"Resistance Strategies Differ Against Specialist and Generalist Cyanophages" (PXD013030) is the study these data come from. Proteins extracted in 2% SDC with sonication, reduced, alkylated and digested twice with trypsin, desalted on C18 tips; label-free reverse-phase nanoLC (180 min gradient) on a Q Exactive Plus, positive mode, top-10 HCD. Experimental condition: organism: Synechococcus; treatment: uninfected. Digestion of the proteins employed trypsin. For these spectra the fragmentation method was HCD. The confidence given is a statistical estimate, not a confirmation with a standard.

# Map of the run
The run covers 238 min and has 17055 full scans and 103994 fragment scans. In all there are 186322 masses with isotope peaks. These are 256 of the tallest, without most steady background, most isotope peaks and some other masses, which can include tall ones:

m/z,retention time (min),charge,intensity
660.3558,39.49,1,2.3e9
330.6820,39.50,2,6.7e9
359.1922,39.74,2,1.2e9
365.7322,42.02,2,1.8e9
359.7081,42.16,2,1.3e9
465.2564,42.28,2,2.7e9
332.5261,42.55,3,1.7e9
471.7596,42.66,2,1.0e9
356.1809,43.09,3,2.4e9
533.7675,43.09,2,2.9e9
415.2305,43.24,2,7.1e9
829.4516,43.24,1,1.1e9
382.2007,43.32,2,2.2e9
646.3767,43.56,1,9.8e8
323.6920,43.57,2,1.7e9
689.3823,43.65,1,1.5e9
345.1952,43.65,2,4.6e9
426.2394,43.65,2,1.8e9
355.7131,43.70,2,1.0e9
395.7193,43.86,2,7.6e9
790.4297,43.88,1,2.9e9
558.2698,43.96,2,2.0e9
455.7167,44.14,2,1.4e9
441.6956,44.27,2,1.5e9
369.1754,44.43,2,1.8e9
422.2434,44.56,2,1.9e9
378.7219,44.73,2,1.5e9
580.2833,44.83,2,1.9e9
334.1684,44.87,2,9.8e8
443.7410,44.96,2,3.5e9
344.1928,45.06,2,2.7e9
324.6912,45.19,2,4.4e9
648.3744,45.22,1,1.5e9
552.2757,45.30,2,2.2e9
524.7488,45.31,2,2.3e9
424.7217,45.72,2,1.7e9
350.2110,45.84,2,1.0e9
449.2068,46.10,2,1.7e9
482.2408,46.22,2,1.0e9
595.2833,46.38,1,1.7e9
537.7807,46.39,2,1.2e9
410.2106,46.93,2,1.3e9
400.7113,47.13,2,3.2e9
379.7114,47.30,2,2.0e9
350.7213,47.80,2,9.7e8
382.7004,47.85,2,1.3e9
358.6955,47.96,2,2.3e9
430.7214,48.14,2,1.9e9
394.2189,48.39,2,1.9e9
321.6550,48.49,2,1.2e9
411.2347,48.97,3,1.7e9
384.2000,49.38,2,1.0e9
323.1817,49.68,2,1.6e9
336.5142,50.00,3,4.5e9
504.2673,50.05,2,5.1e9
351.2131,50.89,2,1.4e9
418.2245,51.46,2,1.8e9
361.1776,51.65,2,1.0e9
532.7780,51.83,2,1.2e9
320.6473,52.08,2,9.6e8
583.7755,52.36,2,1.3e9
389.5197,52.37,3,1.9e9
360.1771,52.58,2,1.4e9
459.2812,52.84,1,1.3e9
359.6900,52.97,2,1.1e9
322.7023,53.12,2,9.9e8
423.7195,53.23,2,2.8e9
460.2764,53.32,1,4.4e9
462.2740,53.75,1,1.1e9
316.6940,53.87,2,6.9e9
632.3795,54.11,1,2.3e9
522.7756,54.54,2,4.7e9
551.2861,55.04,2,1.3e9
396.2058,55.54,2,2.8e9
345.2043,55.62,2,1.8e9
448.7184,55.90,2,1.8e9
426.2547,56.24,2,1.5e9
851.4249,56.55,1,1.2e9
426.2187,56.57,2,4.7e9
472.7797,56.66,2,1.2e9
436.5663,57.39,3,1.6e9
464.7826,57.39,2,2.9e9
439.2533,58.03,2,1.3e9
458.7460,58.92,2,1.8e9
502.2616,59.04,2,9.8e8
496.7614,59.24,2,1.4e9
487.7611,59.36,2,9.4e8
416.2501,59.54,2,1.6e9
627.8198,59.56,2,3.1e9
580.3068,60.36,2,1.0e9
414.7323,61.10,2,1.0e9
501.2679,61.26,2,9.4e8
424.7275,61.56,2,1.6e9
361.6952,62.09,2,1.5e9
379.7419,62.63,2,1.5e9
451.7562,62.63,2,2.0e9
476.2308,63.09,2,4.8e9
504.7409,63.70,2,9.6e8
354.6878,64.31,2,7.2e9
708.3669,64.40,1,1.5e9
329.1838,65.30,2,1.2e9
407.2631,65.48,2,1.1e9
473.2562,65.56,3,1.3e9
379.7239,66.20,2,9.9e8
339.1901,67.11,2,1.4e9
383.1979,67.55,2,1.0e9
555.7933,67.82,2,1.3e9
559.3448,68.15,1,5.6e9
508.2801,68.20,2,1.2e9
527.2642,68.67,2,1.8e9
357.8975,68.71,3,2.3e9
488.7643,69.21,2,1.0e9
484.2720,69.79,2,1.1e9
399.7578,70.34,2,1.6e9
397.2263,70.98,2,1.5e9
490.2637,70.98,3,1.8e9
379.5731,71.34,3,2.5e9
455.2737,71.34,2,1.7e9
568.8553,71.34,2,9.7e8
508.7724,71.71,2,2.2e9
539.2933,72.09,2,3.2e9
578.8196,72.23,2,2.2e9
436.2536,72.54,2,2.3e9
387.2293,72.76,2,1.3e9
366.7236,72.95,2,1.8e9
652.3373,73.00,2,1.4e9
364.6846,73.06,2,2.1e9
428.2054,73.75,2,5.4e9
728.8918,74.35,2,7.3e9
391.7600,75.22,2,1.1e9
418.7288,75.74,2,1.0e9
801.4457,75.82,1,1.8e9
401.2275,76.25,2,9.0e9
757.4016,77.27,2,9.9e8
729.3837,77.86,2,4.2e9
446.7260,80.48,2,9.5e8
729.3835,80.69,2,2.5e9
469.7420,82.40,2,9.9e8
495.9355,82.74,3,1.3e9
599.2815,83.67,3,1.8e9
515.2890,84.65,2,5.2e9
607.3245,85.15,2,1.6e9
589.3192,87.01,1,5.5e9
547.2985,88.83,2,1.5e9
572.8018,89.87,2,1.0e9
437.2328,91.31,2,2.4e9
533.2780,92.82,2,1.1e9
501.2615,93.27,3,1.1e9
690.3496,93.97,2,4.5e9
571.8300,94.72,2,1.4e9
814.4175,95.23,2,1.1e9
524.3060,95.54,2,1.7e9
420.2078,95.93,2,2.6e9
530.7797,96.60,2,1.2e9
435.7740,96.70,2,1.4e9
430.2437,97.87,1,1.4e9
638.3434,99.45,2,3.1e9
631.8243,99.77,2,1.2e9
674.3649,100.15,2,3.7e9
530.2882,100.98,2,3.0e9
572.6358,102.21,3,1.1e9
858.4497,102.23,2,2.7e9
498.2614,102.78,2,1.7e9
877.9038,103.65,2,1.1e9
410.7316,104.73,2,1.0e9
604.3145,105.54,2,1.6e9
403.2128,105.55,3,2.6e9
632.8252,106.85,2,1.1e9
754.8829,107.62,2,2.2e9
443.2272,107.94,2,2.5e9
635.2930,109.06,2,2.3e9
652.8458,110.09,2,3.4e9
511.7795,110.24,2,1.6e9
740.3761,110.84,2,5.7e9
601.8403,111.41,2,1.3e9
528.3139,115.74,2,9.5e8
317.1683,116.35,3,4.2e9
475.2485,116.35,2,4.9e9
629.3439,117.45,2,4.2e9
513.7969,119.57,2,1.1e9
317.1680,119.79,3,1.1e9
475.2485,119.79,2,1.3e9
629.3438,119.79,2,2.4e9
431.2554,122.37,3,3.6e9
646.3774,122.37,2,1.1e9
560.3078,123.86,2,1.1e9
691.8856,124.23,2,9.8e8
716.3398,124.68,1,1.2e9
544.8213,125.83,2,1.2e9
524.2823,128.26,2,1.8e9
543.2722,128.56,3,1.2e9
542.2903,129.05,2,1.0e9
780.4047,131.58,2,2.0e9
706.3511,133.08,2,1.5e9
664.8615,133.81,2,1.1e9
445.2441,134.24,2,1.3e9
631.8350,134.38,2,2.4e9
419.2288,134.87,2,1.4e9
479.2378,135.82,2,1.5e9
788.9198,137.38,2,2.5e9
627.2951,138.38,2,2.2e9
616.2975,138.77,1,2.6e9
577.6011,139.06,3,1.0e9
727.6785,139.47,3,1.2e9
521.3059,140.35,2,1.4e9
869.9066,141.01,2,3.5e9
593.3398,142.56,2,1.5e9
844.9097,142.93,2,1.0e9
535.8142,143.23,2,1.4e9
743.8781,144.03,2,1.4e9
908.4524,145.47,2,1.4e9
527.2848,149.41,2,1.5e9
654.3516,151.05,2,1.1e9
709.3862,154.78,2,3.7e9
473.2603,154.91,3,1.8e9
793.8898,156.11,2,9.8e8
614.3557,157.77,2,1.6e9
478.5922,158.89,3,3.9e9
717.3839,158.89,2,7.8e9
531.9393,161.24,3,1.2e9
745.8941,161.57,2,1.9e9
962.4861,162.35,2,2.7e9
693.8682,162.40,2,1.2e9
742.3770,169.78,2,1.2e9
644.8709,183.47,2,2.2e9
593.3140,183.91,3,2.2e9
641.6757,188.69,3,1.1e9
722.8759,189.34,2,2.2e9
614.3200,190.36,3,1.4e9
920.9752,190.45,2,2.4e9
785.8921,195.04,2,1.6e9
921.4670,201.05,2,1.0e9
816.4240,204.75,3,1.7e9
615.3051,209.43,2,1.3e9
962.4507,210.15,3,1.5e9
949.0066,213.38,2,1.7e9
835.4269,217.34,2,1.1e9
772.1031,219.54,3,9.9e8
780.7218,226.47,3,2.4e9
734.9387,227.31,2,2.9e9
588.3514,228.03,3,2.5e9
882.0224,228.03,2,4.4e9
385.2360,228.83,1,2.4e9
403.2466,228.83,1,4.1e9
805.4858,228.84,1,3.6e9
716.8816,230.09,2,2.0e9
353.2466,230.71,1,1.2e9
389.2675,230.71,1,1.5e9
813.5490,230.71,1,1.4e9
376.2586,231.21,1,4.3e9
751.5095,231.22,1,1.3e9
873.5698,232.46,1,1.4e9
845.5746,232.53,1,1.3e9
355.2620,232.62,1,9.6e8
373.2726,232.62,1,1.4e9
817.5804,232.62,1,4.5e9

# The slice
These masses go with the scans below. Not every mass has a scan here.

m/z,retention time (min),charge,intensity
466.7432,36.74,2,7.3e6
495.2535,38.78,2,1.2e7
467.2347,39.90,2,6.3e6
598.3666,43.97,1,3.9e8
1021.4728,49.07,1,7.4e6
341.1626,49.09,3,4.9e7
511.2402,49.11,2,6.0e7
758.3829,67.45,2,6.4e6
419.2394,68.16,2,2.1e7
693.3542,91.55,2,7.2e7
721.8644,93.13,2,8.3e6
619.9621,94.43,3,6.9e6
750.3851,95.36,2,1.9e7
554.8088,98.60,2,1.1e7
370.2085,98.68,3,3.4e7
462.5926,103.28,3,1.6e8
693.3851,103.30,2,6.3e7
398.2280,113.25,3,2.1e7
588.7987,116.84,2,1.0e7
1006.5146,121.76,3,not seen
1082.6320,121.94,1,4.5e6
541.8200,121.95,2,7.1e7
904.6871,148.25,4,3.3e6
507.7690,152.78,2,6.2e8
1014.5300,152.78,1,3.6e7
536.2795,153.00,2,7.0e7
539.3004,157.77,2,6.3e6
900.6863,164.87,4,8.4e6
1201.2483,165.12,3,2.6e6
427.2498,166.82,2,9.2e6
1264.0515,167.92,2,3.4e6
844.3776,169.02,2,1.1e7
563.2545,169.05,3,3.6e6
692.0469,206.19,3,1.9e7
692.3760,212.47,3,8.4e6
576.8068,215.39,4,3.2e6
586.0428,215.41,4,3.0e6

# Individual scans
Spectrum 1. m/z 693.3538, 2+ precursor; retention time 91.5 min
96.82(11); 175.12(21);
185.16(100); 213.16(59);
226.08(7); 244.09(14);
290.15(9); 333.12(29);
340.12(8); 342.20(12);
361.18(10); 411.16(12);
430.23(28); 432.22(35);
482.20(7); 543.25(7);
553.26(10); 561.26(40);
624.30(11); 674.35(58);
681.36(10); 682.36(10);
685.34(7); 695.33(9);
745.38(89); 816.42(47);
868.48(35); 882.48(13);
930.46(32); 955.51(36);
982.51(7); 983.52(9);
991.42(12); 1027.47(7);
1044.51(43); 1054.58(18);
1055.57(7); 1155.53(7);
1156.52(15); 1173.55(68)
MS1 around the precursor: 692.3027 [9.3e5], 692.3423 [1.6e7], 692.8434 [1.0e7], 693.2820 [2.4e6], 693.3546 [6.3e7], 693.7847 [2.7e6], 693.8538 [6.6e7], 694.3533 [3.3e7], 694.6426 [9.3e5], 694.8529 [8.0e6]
Shortlist:
  LVENNAALEAADR (99%)
Interpreted peaks: [(175.12, "y1+"), (290.15, "y2+"), (361.18, "y3+"), (432.22, "y4+"), (561.26, "y5+"), (674.35, "y6+"), (745.38, "y7+"), (816.42, "y8+"), (930.46, "y9+"), (1044.51, "y10+"), (1173.55, "y11+"), (213.16, "b2+"), (342.20, "b3+"), (543.25, "y5-H2O+"), (1027.47, "y10-NH3+"), (1155.53, "y11-H2O+"), (1156.52, "y11-NH3+"), (553.26, "b5-NH3+"), (624.30, "b6-NH3+"), (695.33, "b7-NH3+"), (185.16, "a2+"), (226.08, "internal EN-H2O"), (244.09, "internal EN")]
Another precursor seems to contribute: NAM(ox)VSPVLEPDAK (2+, m/z 693.85): b3+ 333.12, y4+ 430.23, y8+ 868.48, y9+ 955.51, y10+ 1054.58

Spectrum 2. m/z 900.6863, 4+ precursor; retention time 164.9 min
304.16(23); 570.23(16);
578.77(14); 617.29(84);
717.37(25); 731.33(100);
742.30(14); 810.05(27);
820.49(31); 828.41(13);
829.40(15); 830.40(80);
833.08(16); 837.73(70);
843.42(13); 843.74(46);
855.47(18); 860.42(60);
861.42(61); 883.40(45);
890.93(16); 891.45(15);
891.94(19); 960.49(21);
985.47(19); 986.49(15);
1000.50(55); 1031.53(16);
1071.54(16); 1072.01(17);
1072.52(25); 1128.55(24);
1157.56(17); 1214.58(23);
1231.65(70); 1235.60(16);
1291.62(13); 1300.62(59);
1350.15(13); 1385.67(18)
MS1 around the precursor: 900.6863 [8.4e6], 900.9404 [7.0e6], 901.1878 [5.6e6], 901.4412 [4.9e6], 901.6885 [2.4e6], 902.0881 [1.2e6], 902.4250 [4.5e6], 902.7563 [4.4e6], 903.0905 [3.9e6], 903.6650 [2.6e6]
Shortlist:
  YPLSSGDGHLEVATTRPETMLGDTAVAVNPTDER (90%)
Interpreted peaks: [(304.16, "y2+"), (617.29, "y5+"), (731.33, "y6+"), (830.40, "y7+"), (1000.50, "y9+"), (1071.54, "y10+"), (578.77, "b11++"), (891.45, "b17++"), (1072.01, "b20++"), (1128.55, "b21++"), (1214.58, "b23++"), (810.05, "b23+++"), (843.74, "b24+++"), (1300.62, "b25++"), (1350.15, "b26++"), (1385.67, "b27++"), (1291.62, "b25-H2O++"), (1072.52, "b20++ 13C")]

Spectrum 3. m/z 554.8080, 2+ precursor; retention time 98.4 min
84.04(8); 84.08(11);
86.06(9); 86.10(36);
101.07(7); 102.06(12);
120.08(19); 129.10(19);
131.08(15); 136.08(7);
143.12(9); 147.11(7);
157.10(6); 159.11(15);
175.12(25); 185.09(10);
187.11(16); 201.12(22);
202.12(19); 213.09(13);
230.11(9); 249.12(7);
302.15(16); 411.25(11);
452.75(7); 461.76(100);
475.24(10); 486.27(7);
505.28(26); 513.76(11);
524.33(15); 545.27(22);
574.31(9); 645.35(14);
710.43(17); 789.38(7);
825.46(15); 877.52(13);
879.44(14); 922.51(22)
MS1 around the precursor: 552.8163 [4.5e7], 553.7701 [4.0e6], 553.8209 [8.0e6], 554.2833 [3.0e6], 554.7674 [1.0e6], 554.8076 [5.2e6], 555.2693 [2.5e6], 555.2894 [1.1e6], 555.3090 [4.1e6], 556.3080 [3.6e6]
Shortlist:
  VSPDSVLHVR (99%)
Interpreted peaks: [(175.12, "y1+"), (411.25, "y3+"), (524.33, "y4+"), (710.43, "y6+"), (825.46, "y7+"), (922.51, "y8+"), (461.76, "y8++"), (505.28, "y9++"), (187.11, "b2+"), (452.75, "y8-H2O++"), (159.11, "a2+"), (157.10, "internal SP-CO"), (185.09, "internal SP"), (213.09, "internal PD"), (86.10, "imm. L/I")]

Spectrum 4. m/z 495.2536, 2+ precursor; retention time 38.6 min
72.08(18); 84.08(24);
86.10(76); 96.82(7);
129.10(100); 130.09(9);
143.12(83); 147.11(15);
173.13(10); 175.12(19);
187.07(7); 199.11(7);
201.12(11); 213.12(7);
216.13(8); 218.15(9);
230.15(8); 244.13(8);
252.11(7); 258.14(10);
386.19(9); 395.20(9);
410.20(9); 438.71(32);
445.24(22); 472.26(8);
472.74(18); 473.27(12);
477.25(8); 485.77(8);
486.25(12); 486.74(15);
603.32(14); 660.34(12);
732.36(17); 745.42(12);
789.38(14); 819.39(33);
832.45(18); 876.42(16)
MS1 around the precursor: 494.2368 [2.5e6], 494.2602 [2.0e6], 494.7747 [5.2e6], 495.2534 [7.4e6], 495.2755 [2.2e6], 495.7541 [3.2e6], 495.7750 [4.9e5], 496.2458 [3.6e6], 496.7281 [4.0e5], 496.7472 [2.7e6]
Shortlist:
  ISEGNK(cam)ER (45%)
  ISEGNKE(cam)R (20%)
Same sequence; the site is what is uncertain.
Interpreted peaks for the first candidate: [(175.12, "y1+"), (603.32, "y4+"), (660.34, "y5+"), (789.38, "y6+"), (395.20, "y6++"), (876.42, "y7+"), (438.71, "y7++"), (201.12, "b2+"), (386.19, "y6-H2O++"), (173.13, "a2+"), (486.25, "p-H2O++"), (486.74, "p-NH3++"), (86.10, "imm. L/I")]

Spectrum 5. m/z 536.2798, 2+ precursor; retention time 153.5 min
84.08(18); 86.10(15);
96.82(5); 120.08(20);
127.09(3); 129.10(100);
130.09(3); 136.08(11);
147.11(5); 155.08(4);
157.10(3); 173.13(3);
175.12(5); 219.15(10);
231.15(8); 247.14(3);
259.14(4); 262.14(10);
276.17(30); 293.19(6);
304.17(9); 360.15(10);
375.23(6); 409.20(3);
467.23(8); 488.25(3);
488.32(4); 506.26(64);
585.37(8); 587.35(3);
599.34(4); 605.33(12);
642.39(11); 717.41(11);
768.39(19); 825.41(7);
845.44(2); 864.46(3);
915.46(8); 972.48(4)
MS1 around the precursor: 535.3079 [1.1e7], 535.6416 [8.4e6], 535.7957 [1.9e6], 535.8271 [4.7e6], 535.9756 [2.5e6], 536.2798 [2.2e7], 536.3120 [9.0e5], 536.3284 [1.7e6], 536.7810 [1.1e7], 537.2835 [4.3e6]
Shortlist:
  (cam)-VFYVPFDK (90%)
Interpreted peaks: [(147.11, "y1+"), (262.14, "y2+"), (409.20, "y3+"), (506.26, "y4+"), (605.33, "y5+"), (768.39, "y6+"), (915.46, "y7+"), (157.10, "b1+"), (304.17, "b2+"), (467.23, "b3+"), (130.09, "y1-NH3+"), (488.25, "y4-H2O+"), (129.10, "a1+"), (276.17, "a2+"), (360.15, "internal PFD"), (84.08, "imm. K-NH3"), (120.08, "imm. F"), (136.08, "imm. Y")]

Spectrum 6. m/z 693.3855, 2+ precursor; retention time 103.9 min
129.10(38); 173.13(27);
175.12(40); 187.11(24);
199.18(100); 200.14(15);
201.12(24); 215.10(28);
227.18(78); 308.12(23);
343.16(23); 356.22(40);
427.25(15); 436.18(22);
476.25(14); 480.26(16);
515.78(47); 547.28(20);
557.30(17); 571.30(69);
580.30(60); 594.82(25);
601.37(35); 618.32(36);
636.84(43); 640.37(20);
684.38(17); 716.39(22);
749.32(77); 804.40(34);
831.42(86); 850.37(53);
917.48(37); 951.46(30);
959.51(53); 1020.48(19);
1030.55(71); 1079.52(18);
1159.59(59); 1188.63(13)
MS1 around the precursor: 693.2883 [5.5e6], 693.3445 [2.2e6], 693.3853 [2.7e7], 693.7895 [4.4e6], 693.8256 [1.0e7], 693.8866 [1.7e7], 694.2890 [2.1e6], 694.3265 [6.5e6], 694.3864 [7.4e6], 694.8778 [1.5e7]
Shortlist:
  LLEAKDDALIER (99%)
Interpreted peaks: [(175.12, "y1+"), (601.37, "y5+"), (716.39, "y6+"), (831.42, "y7+"), (959.51, "y8+"), (480.26, "y8++"), (1030.55, "y9+"), (515.78, "y9++"), (1159.59, "y10+"), (580.30, "y10++"), (636.84, "y11++"), (227.18, "b2+"), (356.22, "b3+"), (427.25, "b4+"), (571.30, "y10-H2O++"), (199.18, "a2+"), (684.38, "p-H2O++"), (200.14, "internal AK")]

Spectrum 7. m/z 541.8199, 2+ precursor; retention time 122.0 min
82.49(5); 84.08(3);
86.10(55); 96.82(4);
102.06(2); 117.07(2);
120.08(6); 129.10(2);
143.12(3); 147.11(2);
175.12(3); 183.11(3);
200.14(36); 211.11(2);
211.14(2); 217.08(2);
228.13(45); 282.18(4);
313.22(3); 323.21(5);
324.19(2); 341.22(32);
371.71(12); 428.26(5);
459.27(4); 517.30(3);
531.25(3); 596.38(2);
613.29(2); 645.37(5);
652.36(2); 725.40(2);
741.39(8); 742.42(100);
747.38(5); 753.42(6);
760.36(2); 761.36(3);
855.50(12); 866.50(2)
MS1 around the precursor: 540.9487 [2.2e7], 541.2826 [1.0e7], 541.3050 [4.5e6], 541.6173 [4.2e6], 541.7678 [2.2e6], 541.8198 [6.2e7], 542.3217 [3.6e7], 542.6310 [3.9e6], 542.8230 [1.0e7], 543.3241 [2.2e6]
Shortlist:
  NLLPSVGVQR (99%)
Interpreted peaks: [(175.12, "y1+"), (459.27, "y4+"), (645.37, "y6+"), (742.42, "y7+"), (371.71, "y7++"), (855.50, "y8+"), (428.26, "y8++"), (228.13, "b2+"), (341.22, "b3+"), (725.40, "y7-NH3+"), (211.11, "b2-NH3+"), (323.21, "b3-H2O+"), (324.19, "b3-NH3+"), (200.14, "a2+"), (313.22, "a3+"), (211.14, "internal LP"), (86.10, "imm. L/I")]

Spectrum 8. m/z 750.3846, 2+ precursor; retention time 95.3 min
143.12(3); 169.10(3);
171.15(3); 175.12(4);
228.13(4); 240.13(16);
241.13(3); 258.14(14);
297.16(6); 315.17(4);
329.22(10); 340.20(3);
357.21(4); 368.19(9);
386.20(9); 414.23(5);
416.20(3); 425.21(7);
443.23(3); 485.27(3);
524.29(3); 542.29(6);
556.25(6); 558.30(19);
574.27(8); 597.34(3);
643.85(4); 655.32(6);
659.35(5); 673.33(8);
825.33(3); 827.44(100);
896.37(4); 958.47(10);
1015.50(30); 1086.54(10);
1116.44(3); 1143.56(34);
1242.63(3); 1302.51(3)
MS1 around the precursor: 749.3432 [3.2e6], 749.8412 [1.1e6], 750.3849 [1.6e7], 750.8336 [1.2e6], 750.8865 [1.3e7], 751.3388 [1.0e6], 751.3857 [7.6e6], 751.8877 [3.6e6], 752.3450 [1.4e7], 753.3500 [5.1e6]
Shortlist:
  VSAVGAGMPATPGTAGR (99%)
Interpreted peaks: [(175.12, "y1+"), (558.30, "y6+"), (659.35, "y7+"), (827.44, "y9+"), (414.23, "y9++"), (958.47, "y10+"), (1015.50, "y11+"), (1086.54, "y12+"), (1143.56, "y13+"), (1242.63, "y14+"), (258.14, "b3+"), (357.21, "b4+"), (485.27, "b6+"), (542.29, "b7+"), (673.33, "b8+"), (169.10, "b2-H2O+"), (240.13, "b3-H2O+"), (524.29, "b7-H2O+"), (655.32, "b8-H2O+"), (329.22, "a4+"), (228.13, "internal AVG"), (315.17, "internal SAVG")]

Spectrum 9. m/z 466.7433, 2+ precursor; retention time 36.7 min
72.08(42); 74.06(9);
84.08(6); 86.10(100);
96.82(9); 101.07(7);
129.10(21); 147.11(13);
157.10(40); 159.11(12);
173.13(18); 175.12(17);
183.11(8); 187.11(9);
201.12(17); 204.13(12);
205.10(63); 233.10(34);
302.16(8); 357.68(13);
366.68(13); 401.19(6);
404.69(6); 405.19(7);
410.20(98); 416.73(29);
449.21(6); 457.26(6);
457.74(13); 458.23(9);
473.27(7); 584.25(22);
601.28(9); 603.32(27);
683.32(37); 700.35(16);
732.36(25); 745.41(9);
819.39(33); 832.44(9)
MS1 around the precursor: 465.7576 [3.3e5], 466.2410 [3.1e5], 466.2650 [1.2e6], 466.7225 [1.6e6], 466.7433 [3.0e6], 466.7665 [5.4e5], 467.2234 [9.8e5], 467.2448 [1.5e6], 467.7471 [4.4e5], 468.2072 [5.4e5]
Shortlist:
  ISEGNKER (98%)
Interpreted peaks: [(175.12, "y1+"), (603.32, "y5+"), (302.16, "y5++"), (732.36, "y6+"), (366.68, "y6++"), (819.39, "y7+"), (410.20, "y7++"), (201.12, "b2+"), (357.68, "y6-H2O++"), (401.19, "y7-H2O++"), (183.11, "b2-H2O+"), (173.13, "a2+"), (458.23, "p-NH3++"), (84.08, "imm. K-NH3"), (86.10, "imm. L/I")]

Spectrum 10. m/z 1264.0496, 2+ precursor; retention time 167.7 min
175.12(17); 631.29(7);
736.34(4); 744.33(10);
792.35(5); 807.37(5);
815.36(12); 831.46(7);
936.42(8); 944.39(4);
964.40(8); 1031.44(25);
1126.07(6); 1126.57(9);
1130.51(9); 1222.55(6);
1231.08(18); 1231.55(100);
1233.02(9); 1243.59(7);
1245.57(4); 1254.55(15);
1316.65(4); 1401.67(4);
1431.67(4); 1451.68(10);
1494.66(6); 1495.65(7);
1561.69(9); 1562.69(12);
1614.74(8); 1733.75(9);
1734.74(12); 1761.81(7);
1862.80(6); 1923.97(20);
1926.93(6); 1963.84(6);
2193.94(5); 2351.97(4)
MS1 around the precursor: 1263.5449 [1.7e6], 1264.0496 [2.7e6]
Shortlist:
  YNSSEGGAFYSVDTIEASW(ox)NTGR (35%)
Interpreted peaks: [(175.12, "y1+"), (736.34, "y6+"), (807.37, "y7+"), (936.42, "y8+"), (1451.68, "y13+"), (1614.74, "y14+"), (1761.81, "y15+"), (631.29, "y5-H2O+")]

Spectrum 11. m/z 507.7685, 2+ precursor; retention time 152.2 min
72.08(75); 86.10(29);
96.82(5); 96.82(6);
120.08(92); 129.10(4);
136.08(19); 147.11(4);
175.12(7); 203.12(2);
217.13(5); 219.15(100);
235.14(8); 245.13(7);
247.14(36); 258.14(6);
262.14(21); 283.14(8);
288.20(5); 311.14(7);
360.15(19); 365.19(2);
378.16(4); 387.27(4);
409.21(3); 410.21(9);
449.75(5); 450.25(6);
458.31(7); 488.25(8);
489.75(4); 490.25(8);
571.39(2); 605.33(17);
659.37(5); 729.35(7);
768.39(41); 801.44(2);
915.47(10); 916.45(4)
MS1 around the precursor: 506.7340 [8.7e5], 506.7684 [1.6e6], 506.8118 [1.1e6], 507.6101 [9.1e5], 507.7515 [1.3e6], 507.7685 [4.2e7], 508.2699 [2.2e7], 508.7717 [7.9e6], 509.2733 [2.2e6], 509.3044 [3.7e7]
Compared with scan 5, the neutral mass is about 57.02 Da lighter. The peaks in common include that scan's y1+, y2+, y3+, y5+, y6+ and y7+. Shifted by that mass: scan 5's b2+ to 247.14, b3+ to 410.21.
Shortlist:
  VFYVPFDK (99%)
Interpreted peaks: [(147.11, "y1+"), (262.14, "y2+"), (409.21, "y3+"), (605.33, "y5+"), (768.39, "y6+"), (915.47, "y7+"), (247.14, "b2+"), (410.21, "b3+"), (129.10, "y1-H2O+"), (488.25, "y4-H2O+"), (219.15, "a2+"), (217.13, "internal PF-CO"), (245.13, "internal PF"), (283.14, "internal FY-CO"), (311.14, "internal FY"), (360.15, "internal PFD"), (72.08, "imm. V"), (120.08, "imm. F"), (136.08, "imm. Y")]

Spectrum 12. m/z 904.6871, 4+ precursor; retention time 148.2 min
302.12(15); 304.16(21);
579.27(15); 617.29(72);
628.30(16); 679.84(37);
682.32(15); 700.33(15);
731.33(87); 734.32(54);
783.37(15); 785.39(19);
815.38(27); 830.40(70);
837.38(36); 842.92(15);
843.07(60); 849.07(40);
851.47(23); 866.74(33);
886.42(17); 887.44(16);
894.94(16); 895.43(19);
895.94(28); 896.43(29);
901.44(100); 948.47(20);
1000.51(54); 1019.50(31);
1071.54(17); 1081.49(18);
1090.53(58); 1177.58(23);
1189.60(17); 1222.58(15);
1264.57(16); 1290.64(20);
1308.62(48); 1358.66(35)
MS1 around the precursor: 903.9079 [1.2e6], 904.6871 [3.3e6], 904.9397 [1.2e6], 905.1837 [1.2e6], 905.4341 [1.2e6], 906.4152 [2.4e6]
Relative to scan 2, this peptide measures about 16.00 Da heavier. Shared peaks include that scan's y2+, y5+, y6+, y7+, y9+ and y10+. Moved by the same mass, divided by the ion's charge: that scan's b23++ to 1222.58, b23+++ to 815.38, b24+++ to 849.07, b25++ to 1308.62.
Shortlist:
  YPLSSGDGHLEVATTRPETM(ox)LGDTAVAVNPTDER (90%)
Interpreted peaks: [(304.16, "y2+"), (617.29, "y5+"), (731.33, "y6+"), (830.40, "y7+"), (901.44, "y8+"), (1000.51, "y9+"), (1071.54, "y10+"), (628.30, "b12++"), (842.92, "b16++"), (1222.58, "b23++"), (815.38, "b23+++"), (849.07, "b24+++"), (1308.62, "b25++")]

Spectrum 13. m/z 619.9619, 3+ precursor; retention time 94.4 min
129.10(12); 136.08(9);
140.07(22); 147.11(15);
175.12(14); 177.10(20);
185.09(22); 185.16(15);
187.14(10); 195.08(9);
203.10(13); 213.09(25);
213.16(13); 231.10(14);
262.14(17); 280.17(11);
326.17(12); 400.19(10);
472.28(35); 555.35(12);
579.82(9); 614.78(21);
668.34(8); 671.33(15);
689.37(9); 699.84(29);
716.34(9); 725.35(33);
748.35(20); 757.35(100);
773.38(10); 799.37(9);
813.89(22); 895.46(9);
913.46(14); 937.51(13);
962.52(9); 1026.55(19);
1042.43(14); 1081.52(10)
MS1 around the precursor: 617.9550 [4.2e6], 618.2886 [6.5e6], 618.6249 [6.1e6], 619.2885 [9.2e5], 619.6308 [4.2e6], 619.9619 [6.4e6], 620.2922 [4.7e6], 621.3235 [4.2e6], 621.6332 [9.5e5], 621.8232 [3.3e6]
Shortlist:
  ETLN(deam)GLM(ox)ADHTGQPLDK as its M+1 isotope (90%)
Interpreted peaks: [(147.11, "y1+"), (262.14, "y2+"), (472.28, "y4+"), (895.46, "y8+"), (1081.52, "y10+"), (614.78, "y11++"), (671.33, "y12++"), (699.84, "y13++"), (757.35, "y14++"), (813.89, "y15++"), (231.10, "b2+"), (129.10, "y1-H2O+"), (725.35, "y14-CH4SO++"), (748.35, "y14-H2O++"), (213.09, "b2-H2O+"), (326.17, "b3-H2O+"), (203.10, "a2+")]

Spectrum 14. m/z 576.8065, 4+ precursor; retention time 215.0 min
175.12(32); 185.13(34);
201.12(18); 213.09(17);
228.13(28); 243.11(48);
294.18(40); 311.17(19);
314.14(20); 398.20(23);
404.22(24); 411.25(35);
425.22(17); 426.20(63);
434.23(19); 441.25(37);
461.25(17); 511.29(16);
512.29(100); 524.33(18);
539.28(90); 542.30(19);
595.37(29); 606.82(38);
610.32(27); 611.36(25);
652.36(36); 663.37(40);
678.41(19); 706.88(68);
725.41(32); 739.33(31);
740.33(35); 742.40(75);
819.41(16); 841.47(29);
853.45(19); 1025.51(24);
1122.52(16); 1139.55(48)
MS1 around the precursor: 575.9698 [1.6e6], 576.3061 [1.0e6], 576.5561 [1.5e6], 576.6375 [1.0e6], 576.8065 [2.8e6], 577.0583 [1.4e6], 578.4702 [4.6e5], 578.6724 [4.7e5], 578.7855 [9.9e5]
Shortlist:
  ALPDGGVIINTLNGDQNVAFFK as its M+1 isotope (90%)
Interpreted peaks: [(294.18, "y2+"), (441.25, "y3+"), (512.29, "y4+"), (611.36, "y5+"), (853.45, "y7+"), (1025.51, "y9+"), (1139.55, "y10+"), (185.13, "b2+"), (610.32, "b7+"), (1122.52, "y10-NH3+"), (426.20, "internal PDGGV"), (539.28, "internal PDGGVI")]

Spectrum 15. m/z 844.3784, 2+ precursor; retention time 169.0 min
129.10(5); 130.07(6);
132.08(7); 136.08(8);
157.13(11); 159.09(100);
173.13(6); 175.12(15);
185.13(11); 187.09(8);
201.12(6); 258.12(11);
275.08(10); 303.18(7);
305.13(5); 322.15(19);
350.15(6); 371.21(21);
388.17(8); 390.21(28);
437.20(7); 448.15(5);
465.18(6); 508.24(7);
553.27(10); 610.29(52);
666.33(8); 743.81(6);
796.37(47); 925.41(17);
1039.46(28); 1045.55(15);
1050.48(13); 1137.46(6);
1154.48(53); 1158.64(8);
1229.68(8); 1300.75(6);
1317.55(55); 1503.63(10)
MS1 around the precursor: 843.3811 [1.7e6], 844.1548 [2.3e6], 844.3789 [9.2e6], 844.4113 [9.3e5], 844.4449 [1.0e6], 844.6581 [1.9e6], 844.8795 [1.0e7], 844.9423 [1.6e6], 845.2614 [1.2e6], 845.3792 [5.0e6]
Shortlist:
  LAWYDNEWGYSQR (99%)
Interpreted peaks: [(175.12, "y1+"), (303.18, "y2+"), (390.21, "y3+"), (553.27, "y4+"), (610.29, "y5+"), (796.37, "y6+"), (925.41, "y7+"), (1039.46, "y8+"), (1154.48, "y9+"), (1317.55, "y10+"), (1503.63, "y11+"), (185.13, "b2+"), (371.21, "b3+"), (1137.46, "y9-NH3+"), (743.81, "y11-NH3++"), (157.13, "a2+"), (258.12, "internal AW"), (322.15, "internal WY-CO"), (350.15, "internal WY"), (465.18, "internal WYD"), (136.08, "imm. Y"), (159.09, "imm. W")]

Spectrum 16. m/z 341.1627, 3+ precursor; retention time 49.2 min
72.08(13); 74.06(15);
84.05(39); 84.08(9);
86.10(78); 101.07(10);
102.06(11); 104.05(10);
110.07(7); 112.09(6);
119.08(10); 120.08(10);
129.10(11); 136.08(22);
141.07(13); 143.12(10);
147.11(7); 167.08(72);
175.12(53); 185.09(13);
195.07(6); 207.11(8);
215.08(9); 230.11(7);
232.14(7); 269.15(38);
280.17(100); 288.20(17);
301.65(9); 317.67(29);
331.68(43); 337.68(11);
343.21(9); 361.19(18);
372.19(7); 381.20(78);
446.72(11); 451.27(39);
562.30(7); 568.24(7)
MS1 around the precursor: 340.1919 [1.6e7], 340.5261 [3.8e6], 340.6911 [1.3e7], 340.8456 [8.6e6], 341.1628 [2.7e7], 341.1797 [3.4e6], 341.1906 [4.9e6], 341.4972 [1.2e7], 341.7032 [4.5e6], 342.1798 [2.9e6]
Shortlist:
  EMSDLRDR (99%)
Interpreted peaks: [(175.12, "y1+"), (280.17, "y4++"), (337.68, "y5++"), (381.20, "y6++"), (446.72, "y7++"), (372.19, "y6-H2O++"), (102.06, "a1+"), (84.05, "imm. E-H2O"), (86.10, "imm. L/I"), (104.05, "imm. M"), (112.09, "imm. R-NH3")]

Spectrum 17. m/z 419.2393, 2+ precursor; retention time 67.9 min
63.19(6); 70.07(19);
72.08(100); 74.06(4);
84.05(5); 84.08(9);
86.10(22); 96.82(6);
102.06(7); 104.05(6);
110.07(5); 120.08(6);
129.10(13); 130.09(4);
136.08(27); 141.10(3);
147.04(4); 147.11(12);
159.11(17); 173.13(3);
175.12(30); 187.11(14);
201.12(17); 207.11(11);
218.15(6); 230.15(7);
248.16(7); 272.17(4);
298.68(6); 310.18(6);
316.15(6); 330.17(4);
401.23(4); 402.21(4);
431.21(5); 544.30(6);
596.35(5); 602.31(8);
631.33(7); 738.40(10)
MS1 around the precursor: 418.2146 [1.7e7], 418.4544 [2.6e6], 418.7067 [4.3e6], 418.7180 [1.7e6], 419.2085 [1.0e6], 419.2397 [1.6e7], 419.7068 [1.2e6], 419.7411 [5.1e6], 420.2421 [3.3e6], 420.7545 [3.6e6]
Shortlist:
  VSEVLYK (99%)
Interpreted peaks: [(147.11, "y1+"), (310.18, "y2+"), (738.40, "y6+"), (187.11, "b2+"), (316.15, "b3+"), (129.10, "y1-H2O+"), (130.09, "y1-NH3+"), (159.11, "a2+"), (72.08, "imm. V"), (84.05, "imm. E-H2O"), (84.08, "imm. K-NH3"), (86.10, "imm. L/I"), (102.06, "imm. E"), (136.08, "imm. Y")]

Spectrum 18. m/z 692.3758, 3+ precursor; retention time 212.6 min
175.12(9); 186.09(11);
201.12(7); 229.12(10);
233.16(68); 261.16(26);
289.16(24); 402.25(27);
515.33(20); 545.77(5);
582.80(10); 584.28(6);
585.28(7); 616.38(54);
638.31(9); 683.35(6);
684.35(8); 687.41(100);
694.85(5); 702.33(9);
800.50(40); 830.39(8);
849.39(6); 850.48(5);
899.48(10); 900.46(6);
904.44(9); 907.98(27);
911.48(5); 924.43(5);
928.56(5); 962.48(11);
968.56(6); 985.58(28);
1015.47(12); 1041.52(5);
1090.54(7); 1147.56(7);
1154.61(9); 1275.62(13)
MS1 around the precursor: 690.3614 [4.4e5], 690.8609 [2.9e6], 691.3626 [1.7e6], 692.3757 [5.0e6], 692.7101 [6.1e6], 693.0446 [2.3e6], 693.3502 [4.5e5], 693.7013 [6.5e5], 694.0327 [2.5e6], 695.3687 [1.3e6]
Shortlist:
  FLN(deam)SKEELQGQIATLLGGR (98%)
Interpreted peaks: [(175.12, "y1+"), (289.16, "y3+"), (402.25, "y4+"), (515.33, "y5+"), (616.38, "y6+"), (687.41, "y7+"), (800.50, "y8+"), (928.56, "y9+"), (985.58, "y10+"), (907.98, "y17++"), (261.16, "b2+"), (849.39, "b7+"), (962.48, "b8+"), (1090.54, "b9+"), (545.77, "b9++"), (1147.56, "b10+"), (1275.62, "b11+"), (638.31, "b11++"), (694.85, "b12++"), (899.48, "y17-NH3++"), (233.16, "a2+"), (186.09, "internal QG"), (201.12, "internal LN(deam)-CO"), (229.12, "internal LN(deam)")]

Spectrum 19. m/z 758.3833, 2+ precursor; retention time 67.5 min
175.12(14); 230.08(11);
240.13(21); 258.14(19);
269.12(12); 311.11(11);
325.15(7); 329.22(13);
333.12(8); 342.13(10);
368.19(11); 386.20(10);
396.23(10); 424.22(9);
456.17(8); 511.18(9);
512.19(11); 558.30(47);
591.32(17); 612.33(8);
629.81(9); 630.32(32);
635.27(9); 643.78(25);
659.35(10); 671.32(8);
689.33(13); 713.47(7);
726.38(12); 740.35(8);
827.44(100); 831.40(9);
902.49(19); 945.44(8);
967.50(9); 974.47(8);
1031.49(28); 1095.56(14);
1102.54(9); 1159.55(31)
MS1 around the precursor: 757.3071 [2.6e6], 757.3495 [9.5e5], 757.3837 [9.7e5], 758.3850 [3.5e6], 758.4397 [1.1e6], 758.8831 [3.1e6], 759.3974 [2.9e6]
Relative to scan 8, the neutral mass is about 16.00 Da heavier. Recurring here: scan 8's b3+, y1+, y6+, y7+ and y9+. Moved by the same mass: that scan's b8+ to 689.33, y10+ to 974.47, y11+ to 1031.49, y12+ to 1102.54, y13+ to 1159.55.
Shortlist:
  VSAVGAGM(ox)PATPGTAGR (99%)
Interpreted peaks: [(175.12, "y1+"), (558.30, "y6+"), (659.35, "y7+"), (827.44, "y9+"), (974.47, "y10+"), (1031.49, "y11+"), (1102.54, "y12+"), (1159.55, "y13+"), (629.81, "y14++"), (258.14, "b3+"), (689.33, "b8+"), (967.50, "y11-CH4SO+"), (1095.56, "y13-CH4SO+"), (240.13, "b3-H2O+"), (396.23, "b5-H2O+"), (671.32, "b8-H2O+"), (726.38, "p-CH4SO++"), (333.12, "internal GAGM(ox)"), (424.22, "internal PATPG")]

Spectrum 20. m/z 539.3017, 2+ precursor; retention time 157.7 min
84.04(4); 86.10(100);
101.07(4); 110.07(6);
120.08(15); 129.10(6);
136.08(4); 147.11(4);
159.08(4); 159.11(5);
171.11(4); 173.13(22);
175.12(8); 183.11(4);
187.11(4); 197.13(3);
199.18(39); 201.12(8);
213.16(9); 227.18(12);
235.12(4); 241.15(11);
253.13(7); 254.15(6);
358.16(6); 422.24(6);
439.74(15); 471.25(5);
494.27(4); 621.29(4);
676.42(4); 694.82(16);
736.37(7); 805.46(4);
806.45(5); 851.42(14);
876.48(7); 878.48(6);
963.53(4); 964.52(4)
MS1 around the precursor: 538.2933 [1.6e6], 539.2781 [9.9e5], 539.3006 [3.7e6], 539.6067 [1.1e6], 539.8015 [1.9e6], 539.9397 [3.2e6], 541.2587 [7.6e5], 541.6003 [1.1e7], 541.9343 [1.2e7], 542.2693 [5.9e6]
Shortlist:
  LLDELLQHP (99%)
Interpreted peaks: [(253.13, "y2+"), (494.27, "y4+"), (851.42, "y7+"), (964.52, "y8+"), (227.18, "b2+"), (471.25, "b4+"), (235.12, "y2-H2O+"), (199.18, "a2+"), (358.16, "internal LDE"), (84.04, "imm. E-H2O"), (86.10, "imm. L/I"), (101.07, "imm. Q"), (110.07, "imm. H")]

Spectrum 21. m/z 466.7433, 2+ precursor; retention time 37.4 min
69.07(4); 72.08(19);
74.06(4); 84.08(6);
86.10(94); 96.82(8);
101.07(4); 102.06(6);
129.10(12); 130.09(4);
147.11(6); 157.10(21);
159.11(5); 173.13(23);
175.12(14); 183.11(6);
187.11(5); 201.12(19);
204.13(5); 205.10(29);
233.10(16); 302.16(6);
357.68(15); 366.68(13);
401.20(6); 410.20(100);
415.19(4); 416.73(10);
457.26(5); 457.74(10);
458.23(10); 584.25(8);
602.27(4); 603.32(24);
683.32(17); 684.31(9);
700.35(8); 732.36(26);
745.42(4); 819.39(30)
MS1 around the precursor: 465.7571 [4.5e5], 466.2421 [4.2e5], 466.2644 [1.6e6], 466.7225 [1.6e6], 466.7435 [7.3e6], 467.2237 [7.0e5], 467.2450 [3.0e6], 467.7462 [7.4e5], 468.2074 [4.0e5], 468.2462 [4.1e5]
Same precursor as scan 9. The peaks in common include scan 9's b2+, y1+, y5+, y5++, y6+, y6++, y7+ and y7++.
Shortlist:
  ISEGNKER (98%)
Interpreted peaks: [(175.12, "y1+"), (603.32, "y5+"), (302.16, "y5++"), (732.36, "y6+"), (366.68, "y6++"), (819.39, "y7+"), (410.20, "y7++"), (201.12, "b2+"), (357.68, "y6-H2O++"), (401.20, "y7-H2O++"), (183.11, "b2-H2O+"), (173.13, "a2+"), (457.74, "p-H2O++"), (458.23, "p-NH3++"), (84.08, "imm. K-NH3"), (86.10, "imm. L/I"), (102.06, "imm. E")]

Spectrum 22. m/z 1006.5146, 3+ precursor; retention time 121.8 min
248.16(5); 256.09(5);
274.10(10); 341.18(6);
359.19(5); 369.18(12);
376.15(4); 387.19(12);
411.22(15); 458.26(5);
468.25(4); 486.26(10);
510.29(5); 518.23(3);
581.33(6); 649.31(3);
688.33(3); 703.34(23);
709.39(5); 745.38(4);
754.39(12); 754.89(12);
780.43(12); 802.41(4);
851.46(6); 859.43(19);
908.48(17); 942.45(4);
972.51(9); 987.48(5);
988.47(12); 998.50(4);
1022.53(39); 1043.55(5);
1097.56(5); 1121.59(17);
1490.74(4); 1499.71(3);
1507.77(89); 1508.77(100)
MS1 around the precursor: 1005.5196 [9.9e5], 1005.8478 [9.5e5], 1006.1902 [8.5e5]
Shortlist: unidentified

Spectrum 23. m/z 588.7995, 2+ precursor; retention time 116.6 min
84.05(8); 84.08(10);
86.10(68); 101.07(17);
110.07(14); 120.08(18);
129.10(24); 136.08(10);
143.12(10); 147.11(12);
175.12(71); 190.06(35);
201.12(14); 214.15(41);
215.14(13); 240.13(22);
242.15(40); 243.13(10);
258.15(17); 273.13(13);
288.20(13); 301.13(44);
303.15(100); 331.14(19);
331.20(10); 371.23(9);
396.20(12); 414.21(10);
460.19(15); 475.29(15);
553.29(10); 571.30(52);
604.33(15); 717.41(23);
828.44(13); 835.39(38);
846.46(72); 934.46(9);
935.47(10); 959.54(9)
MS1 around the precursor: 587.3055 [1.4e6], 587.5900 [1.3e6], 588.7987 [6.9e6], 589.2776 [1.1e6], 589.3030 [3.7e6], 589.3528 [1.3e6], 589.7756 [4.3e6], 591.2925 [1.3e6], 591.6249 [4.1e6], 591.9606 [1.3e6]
Shortlist:
  (cam)-C(cam)IELESQLK (90%)
Interpreted peaks: [(147.11, "y1+"), (475.29, "y4+"), (604.33, "y5+"), (717.41, "y6+"), (846.46, "y7+"), (959.54, "y8+"), (331.14, "b2+"), (460.19, "b3+"), (129.10, "y1-H2O+"), (371.23, "y3-NH3+"), (828.44, "y7-H2O+"), (190.06, "a1+"), (303.15, "a2+"), (214.15, "internal QL-CO"), (215.14, "internal IE-CO"), (242.15, "internal QL"), (243.13, "internal IE"), (84.05, "imm. E-H2O"), (84.08, "imm. K-NH3"), (86.10, "imm. L/I"), (101.07, "imm. Q")]

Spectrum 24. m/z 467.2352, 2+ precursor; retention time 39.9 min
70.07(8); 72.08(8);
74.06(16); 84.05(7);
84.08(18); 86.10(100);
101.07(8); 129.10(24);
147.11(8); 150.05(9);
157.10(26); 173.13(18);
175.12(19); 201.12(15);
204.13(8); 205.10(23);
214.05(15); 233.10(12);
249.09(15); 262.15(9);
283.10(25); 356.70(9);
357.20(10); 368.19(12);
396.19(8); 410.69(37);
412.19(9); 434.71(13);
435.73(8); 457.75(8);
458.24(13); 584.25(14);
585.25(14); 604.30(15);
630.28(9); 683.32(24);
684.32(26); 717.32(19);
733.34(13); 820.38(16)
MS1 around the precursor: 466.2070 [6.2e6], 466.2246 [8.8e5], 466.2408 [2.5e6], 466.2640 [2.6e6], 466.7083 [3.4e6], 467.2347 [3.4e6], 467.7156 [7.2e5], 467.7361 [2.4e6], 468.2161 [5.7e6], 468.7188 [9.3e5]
Against scan 9, this peptide measures about 0.98 Da heavier. Shared peaks include that scan's b2+ and y1+. Shifted by that mass, divided by the ion's charge: scan 9's y5+ to 604.30, y6+ to 733.34, y7+ to 820.38, y7++ to 410.69.
Shortlist:
  ISEGN(deam)KER (95%)
Interpreted peaks: [(175.12, "y1+"), (604.30, "y5+"), (733.34, "y6+"), (820.38, "y7+"), (410.69, "y7++"), (201.12, "b2+"), (173.13, "a2+"), (84.05, "imm. E-H2O"), (84.08, "imm. K-NH3"), (86.10, "imm. L/I")]

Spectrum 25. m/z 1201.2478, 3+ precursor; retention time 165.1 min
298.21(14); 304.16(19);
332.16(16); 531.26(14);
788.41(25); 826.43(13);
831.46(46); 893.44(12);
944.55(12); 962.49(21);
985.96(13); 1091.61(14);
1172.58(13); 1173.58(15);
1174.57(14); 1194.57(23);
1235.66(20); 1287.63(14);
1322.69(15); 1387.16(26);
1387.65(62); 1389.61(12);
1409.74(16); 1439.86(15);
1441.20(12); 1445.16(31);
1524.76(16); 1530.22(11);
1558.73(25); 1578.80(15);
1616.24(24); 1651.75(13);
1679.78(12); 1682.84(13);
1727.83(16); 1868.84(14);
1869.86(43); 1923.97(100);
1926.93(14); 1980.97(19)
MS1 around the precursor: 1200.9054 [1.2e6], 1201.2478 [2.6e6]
Shortlist:
  YPLSSGDGHLEVATTRPETMLGDTAVAVNPTDER as its M+2 isotope (45%)
  YPLSSGDGHLEVATTRPETMLGDTAVAVN(deam)PTDER as its M+1 isotope (15%)
A deamidated peptide is hard to tell from a heavier isotope of the unmodified one.
Interpreted peaks for the first candidate: [(304.16, "y2+"), (1172.58, "y11+"), (1287.63, "y12+"), (1194.57, "p-H2O+++"), (1173.58, "y11+ 13C")]

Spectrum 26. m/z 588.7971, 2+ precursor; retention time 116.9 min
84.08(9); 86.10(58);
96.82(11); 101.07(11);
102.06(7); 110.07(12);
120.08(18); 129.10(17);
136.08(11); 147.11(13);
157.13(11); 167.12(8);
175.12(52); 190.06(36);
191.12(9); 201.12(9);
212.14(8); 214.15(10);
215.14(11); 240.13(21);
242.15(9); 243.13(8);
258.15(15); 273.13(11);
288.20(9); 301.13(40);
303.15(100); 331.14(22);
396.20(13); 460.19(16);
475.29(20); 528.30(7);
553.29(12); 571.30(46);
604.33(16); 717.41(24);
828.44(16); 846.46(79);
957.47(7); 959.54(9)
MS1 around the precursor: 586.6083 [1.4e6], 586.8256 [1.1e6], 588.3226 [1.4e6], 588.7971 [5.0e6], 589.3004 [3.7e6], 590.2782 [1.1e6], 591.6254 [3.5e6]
Same precursor as scan 23 and at about the same time. The peaks in common include that scan's b2+, b3+, y1+, y4+, y5+, y6+, y7+ and y8+.
Shortlist:
  (cam)-C(cam)IELESQLK (90%)
Interpreted peaks: [(147.11, "y1+"), (475.29, "y4+"), (604.33, "y5+"), (717.41, "y6+"), (846.46, "y7+"), (959.54, "y8+"), (331.14, "b2+"), (460.19, "b3+"), (129.10, "y1-H2O+"), (828.44, "y7-H2O+"), (190.06, "a1+"), (303.15, "a2+"), (214.15, "internal QL-CO"), (215.14, "internal IE-CO"), (242.15, "internal QL"), (243.13, "internal IE"), (84.08, "imm. K-NH3"), (86.10, "imm. L/I"), (101.07, "imm. Q"), (102.06, "imm. E")]

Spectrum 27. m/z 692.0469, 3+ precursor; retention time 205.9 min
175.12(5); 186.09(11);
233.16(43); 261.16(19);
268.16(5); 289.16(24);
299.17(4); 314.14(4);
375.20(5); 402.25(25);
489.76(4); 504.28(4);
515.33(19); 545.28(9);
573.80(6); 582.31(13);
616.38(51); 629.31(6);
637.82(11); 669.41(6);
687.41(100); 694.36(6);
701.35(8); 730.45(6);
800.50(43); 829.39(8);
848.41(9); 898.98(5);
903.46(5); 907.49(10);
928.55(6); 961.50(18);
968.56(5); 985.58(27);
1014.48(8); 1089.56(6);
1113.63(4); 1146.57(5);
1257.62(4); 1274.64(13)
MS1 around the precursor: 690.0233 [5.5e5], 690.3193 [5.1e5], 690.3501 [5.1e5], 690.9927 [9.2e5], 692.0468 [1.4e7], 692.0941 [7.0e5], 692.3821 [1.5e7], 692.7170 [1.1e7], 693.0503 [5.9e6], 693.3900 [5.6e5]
Relative to scan 18, this peptide measures about 0.99 Da lighter. The peaks in common include that scan's y3+, y4+, y5+, y6+, y7+, y8+, y9+ and y10+. Moved by the same mass, divided by the ion's charge: scan 18's b7+ to 848.41, b8+ to 961.50, b9+ to 1089.56, b9++ to 545.28, b10+ to 1146.57.
Shortlist:
  FLNSKEELQGQIATLLGGR (99%)
Interpreted peaks: [(175.12, "y1+"), (289.16, "y3+"), (402.25, "y4+"), (515.33, "y5+"), (616.38, "y6+"), (687.41, "y7+"), (800.50, "y8+"), (928.55, "y9+"), (985.58, "y10+"), (1113.63, "y11+"), (907.49, "y17++"), (261.16, "b2+"), (375.20, "b3+"), (848.41, "b7+"), (961.50, "b8+"), (1089.56, "b9+"), (545.28, "b9++"), (1146.57, "b10+"), (573.80, "b10++"), (1274.64, "b11+"), (637.82, "b11++"), (694.36, "b12++"), (669.41, "y7-H2O+"), (968.56, "y10-NH3+"), (898.98, "y17-NH3++"), (629.31, "b11-NH3++"), (233.16, "a2+"), (186.09, "internal QG"), (299.17, "internal LQG"), (314.14, "internal QGQ")]

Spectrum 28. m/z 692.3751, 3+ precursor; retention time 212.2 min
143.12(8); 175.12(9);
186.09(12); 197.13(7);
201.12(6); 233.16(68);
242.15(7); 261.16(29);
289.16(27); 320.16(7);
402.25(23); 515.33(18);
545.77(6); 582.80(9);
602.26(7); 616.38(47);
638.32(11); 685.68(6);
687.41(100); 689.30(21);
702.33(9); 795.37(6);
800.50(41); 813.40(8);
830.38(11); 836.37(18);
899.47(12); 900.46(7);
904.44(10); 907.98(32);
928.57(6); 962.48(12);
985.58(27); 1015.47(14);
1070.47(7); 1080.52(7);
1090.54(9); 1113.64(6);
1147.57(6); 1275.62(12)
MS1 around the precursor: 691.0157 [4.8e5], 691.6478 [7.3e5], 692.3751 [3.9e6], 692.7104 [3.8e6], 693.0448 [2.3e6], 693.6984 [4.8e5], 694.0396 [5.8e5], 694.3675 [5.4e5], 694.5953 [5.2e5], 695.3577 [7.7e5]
Same precursor as scan 18 and at about the same time. The peaks in common include scan 18's y3+, y4+, y5+, y6+, y7+, y8+, y10+ and y17++.
Shortlist:
  FLN(deam)SKEELQGQIATLLGGR (90%)
Interpreted peaks: [(175.12, "y1+"), (289.16, "y3+"), (402.25, "y4+"), (515.33, "y5+"), (616.38, "y6+"), (687.41, "y7+"), (800.50, "y8+"), (985.58, "y10+"), (1113.64, "y11+"), (907.98, "y17++"), (261.16, "b2+"), (962.48, "b8+"), (1090.54, "b9+"), (545.77, "b9++"), (1147.57, "b10+"), (1275.62, "b11+"), (638.32, "b11++"), (899.47, "y17-NH3++"), (233.16, "a2+"), (186.09, "internal QG"), (242.15, "internal LQ")]

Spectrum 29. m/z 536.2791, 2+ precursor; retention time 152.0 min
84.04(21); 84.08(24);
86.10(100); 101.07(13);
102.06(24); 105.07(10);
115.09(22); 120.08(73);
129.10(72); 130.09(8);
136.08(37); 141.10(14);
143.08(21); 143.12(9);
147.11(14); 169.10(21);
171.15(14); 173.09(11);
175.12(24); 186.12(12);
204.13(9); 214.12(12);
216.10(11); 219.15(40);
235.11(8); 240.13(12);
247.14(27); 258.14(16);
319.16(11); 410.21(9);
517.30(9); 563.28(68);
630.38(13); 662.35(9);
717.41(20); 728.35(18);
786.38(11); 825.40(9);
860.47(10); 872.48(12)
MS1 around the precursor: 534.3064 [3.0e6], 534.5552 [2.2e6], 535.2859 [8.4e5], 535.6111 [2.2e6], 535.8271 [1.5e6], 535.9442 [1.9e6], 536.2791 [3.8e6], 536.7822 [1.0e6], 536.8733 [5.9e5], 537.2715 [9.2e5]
Compared with scan 11, the neutral mass is about 57.02 Da heavier. Recurring here: scan 11's b2+, b3+ and y1+. Moved by the same mass: that scan's y2+ to 319.16, y5+ to 662.35.
Shortlist:
  VFYVPFD(cam)K (75%)
Interpreted peaks: [(147.11, "y1+"), (319.16, "y2+"), (563.28, "y4+"), (662.35, "y5+"), (247.14, "b2+"), (410.21, "b3+"), (129.10, "y1-H2O+"), (130.09, "y1-NH3+"), (219.15, "a2+"), (84.08, "imm. K-NH3"), (120.08, "imm. F"), (136.08, "imm. Y")]

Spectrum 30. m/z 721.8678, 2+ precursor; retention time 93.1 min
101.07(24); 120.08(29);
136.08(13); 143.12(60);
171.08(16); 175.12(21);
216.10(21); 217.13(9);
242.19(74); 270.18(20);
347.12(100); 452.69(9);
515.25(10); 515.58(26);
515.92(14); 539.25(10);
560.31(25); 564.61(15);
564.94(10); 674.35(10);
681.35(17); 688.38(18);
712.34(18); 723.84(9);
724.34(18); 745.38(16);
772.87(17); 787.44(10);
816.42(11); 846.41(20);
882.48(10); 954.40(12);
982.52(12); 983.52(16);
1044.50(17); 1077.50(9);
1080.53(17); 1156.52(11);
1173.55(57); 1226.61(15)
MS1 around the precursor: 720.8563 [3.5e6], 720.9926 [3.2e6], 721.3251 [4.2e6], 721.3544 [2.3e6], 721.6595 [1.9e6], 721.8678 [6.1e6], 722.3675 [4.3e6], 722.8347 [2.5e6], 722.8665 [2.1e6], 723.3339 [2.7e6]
Compared with scan 1, this peptide measures about 57.03 Da heavier. The peaks in common include that scan's y1+, y6+, y7+, y8+, y10+ and y11+. Moved by the same mass: that scan's b2+ to 270.18.
Shortlist:
  (cam)-LVENNAALEAADR (50%)
Interpreted peaks: [(175.12, "y1+"), (674.35, "y6+"), (745.38, "y7+"), (816.42, "y8+"), (1044.50, "y10+"), (1173.55, "y11+"), (270.18, "b2+"), (1156.52, "y11-NH3+"), (143.12, "a1+"), (242.19, "a2+")]

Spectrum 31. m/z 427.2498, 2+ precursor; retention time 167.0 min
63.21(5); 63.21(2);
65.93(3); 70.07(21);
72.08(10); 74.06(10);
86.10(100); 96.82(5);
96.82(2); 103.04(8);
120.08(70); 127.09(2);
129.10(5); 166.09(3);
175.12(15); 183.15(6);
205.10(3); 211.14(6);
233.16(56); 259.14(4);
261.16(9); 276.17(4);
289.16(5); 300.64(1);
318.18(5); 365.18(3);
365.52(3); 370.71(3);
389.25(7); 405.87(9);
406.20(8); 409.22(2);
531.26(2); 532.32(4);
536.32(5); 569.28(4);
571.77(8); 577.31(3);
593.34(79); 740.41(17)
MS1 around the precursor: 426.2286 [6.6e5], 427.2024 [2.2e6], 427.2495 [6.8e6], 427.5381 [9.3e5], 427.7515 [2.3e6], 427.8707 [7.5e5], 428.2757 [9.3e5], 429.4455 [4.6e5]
Shortlist:
  LFGFLTR (99%)
Interpreted peaks: [(175.12, "y1+"), (276.17, "y2+"), (389.25, "y3+"), (536.32, "y4+"), (593.34, "y5+"), (740.41, "y6+"), (370.71, "y6++"), (261.16, "b2+"), (318.18, "b3+"), (259.14, "y2-NH3+"), (233.16, "a2+"), (205.10, "internal FG"), (74.06, "imm. T"), (86.10, "imm. L/I"), (120.08, "imm. F")]

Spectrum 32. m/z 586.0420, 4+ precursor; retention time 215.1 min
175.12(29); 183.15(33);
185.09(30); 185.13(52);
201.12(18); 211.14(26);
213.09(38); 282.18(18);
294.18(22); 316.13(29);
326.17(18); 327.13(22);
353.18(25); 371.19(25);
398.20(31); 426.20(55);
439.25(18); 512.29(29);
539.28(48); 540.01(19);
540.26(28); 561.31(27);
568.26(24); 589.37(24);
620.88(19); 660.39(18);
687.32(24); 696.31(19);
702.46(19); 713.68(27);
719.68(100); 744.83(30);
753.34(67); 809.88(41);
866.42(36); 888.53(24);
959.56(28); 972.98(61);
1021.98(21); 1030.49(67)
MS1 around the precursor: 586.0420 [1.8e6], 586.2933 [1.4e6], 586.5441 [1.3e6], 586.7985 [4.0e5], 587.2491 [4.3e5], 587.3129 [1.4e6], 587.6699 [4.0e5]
Shortlist:
  ALPDGGVIINTLNGDQNVAFFK, carrying a calcium ion in place of two protons (+37.947 Da) at an undetermined site (40%)
Interpreted peaks: [(294.18, "y2+"), (512.29, "y4+"), (696.31, "y12++"), (753.34, "y13++"), (809.88, "y14++"), (866.42, "y15++"), (972.98, "y18++"), (1030.49, "y19++"), (540.01, "y20++++"), (185.13, "b2+"), (282.18, "b3+"), (744.83, "y13-NH3++"), (1021.98, "y19-NH3++"), (326.17, "internal LPD"), (327.13, "internal PDGG"), (426.20, "internal PDGGV"), (539.28, "internal PDGGVI"), (540.26, "y20++++ 13C")]

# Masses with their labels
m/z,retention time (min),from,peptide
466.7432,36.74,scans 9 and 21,ISEGNKER
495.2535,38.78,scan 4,ISEGNK(cam)ER (only a guess)
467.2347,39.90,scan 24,ISEGN(deam)KER
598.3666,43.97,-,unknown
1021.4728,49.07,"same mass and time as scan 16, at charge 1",EMSDLRDR
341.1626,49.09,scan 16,EMSDLRDR
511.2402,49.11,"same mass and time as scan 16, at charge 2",EMSDLRDR
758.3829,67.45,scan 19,VSAVGAGM(ox)PATPGTAGR
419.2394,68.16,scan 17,VSEVLYK
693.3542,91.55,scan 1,LVENNAALEAADR
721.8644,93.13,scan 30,(cam)-LVENNAALEAADR (uncertain)
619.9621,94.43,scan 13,ETLN(deam)GLM(ox)ADHTGQPLDK as its M+1 isotope
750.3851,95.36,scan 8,VSAVGAGMPATPGTAGR
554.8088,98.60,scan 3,VSPDSVLHVR
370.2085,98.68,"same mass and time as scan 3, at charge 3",VSPDSVLHVR
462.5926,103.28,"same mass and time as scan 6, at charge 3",LLEAKDDALIER
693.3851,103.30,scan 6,LLEAKDDALIER
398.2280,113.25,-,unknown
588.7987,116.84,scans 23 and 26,(cam)-C(cam)IELESQLK
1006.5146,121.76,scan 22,unknown
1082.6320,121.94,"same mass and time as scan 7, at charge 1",NLLPSVGVQR
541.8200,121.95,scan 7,NLLPSVGVQR
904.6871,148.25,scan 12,YPLSSGDGHLEVATTRPETM(ox)LGDTAVAVNPTDER
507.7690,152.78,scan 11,VFYVPFDK
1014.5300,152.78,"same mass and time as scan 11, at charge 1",VFYVPFDK
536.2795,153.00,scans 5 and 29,(cam)-VFYVPFDK
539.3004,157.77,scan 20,LLDELLQHP
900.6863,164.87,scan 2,YPLSSGDGHLEVATTRPETMLGDTAVAVNPTDER
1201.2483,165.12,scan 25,YPLSSGDGHLEVATTRPETMLGDTAVAVNPTDER as its M+2 isotope (only a guess)
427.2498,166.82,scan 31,LFGFLTR
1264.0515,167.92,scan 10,YNSSEGGAFYSVDTIEASW(ox)NTGR (only a guess)
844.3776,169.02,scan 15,LAWYDNEWGYSQR
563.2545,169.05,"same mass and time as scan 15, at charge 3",LAWYDNEWGYSQR
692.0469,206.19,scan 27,FLNSKEELQGQIATLLGGR
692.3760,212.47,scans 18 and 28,FLN(deam)SKEELQGQIATLLGGR
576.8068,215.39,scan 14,ALPDGGVIINTLNGDQNVAFFK as its M+1 isotope
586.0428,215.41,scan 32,"ALPDGGVIINTLNGDQNVAFFK plus a calcium ion in place of two protons (+37.947 Da), site not determined (only a guess)"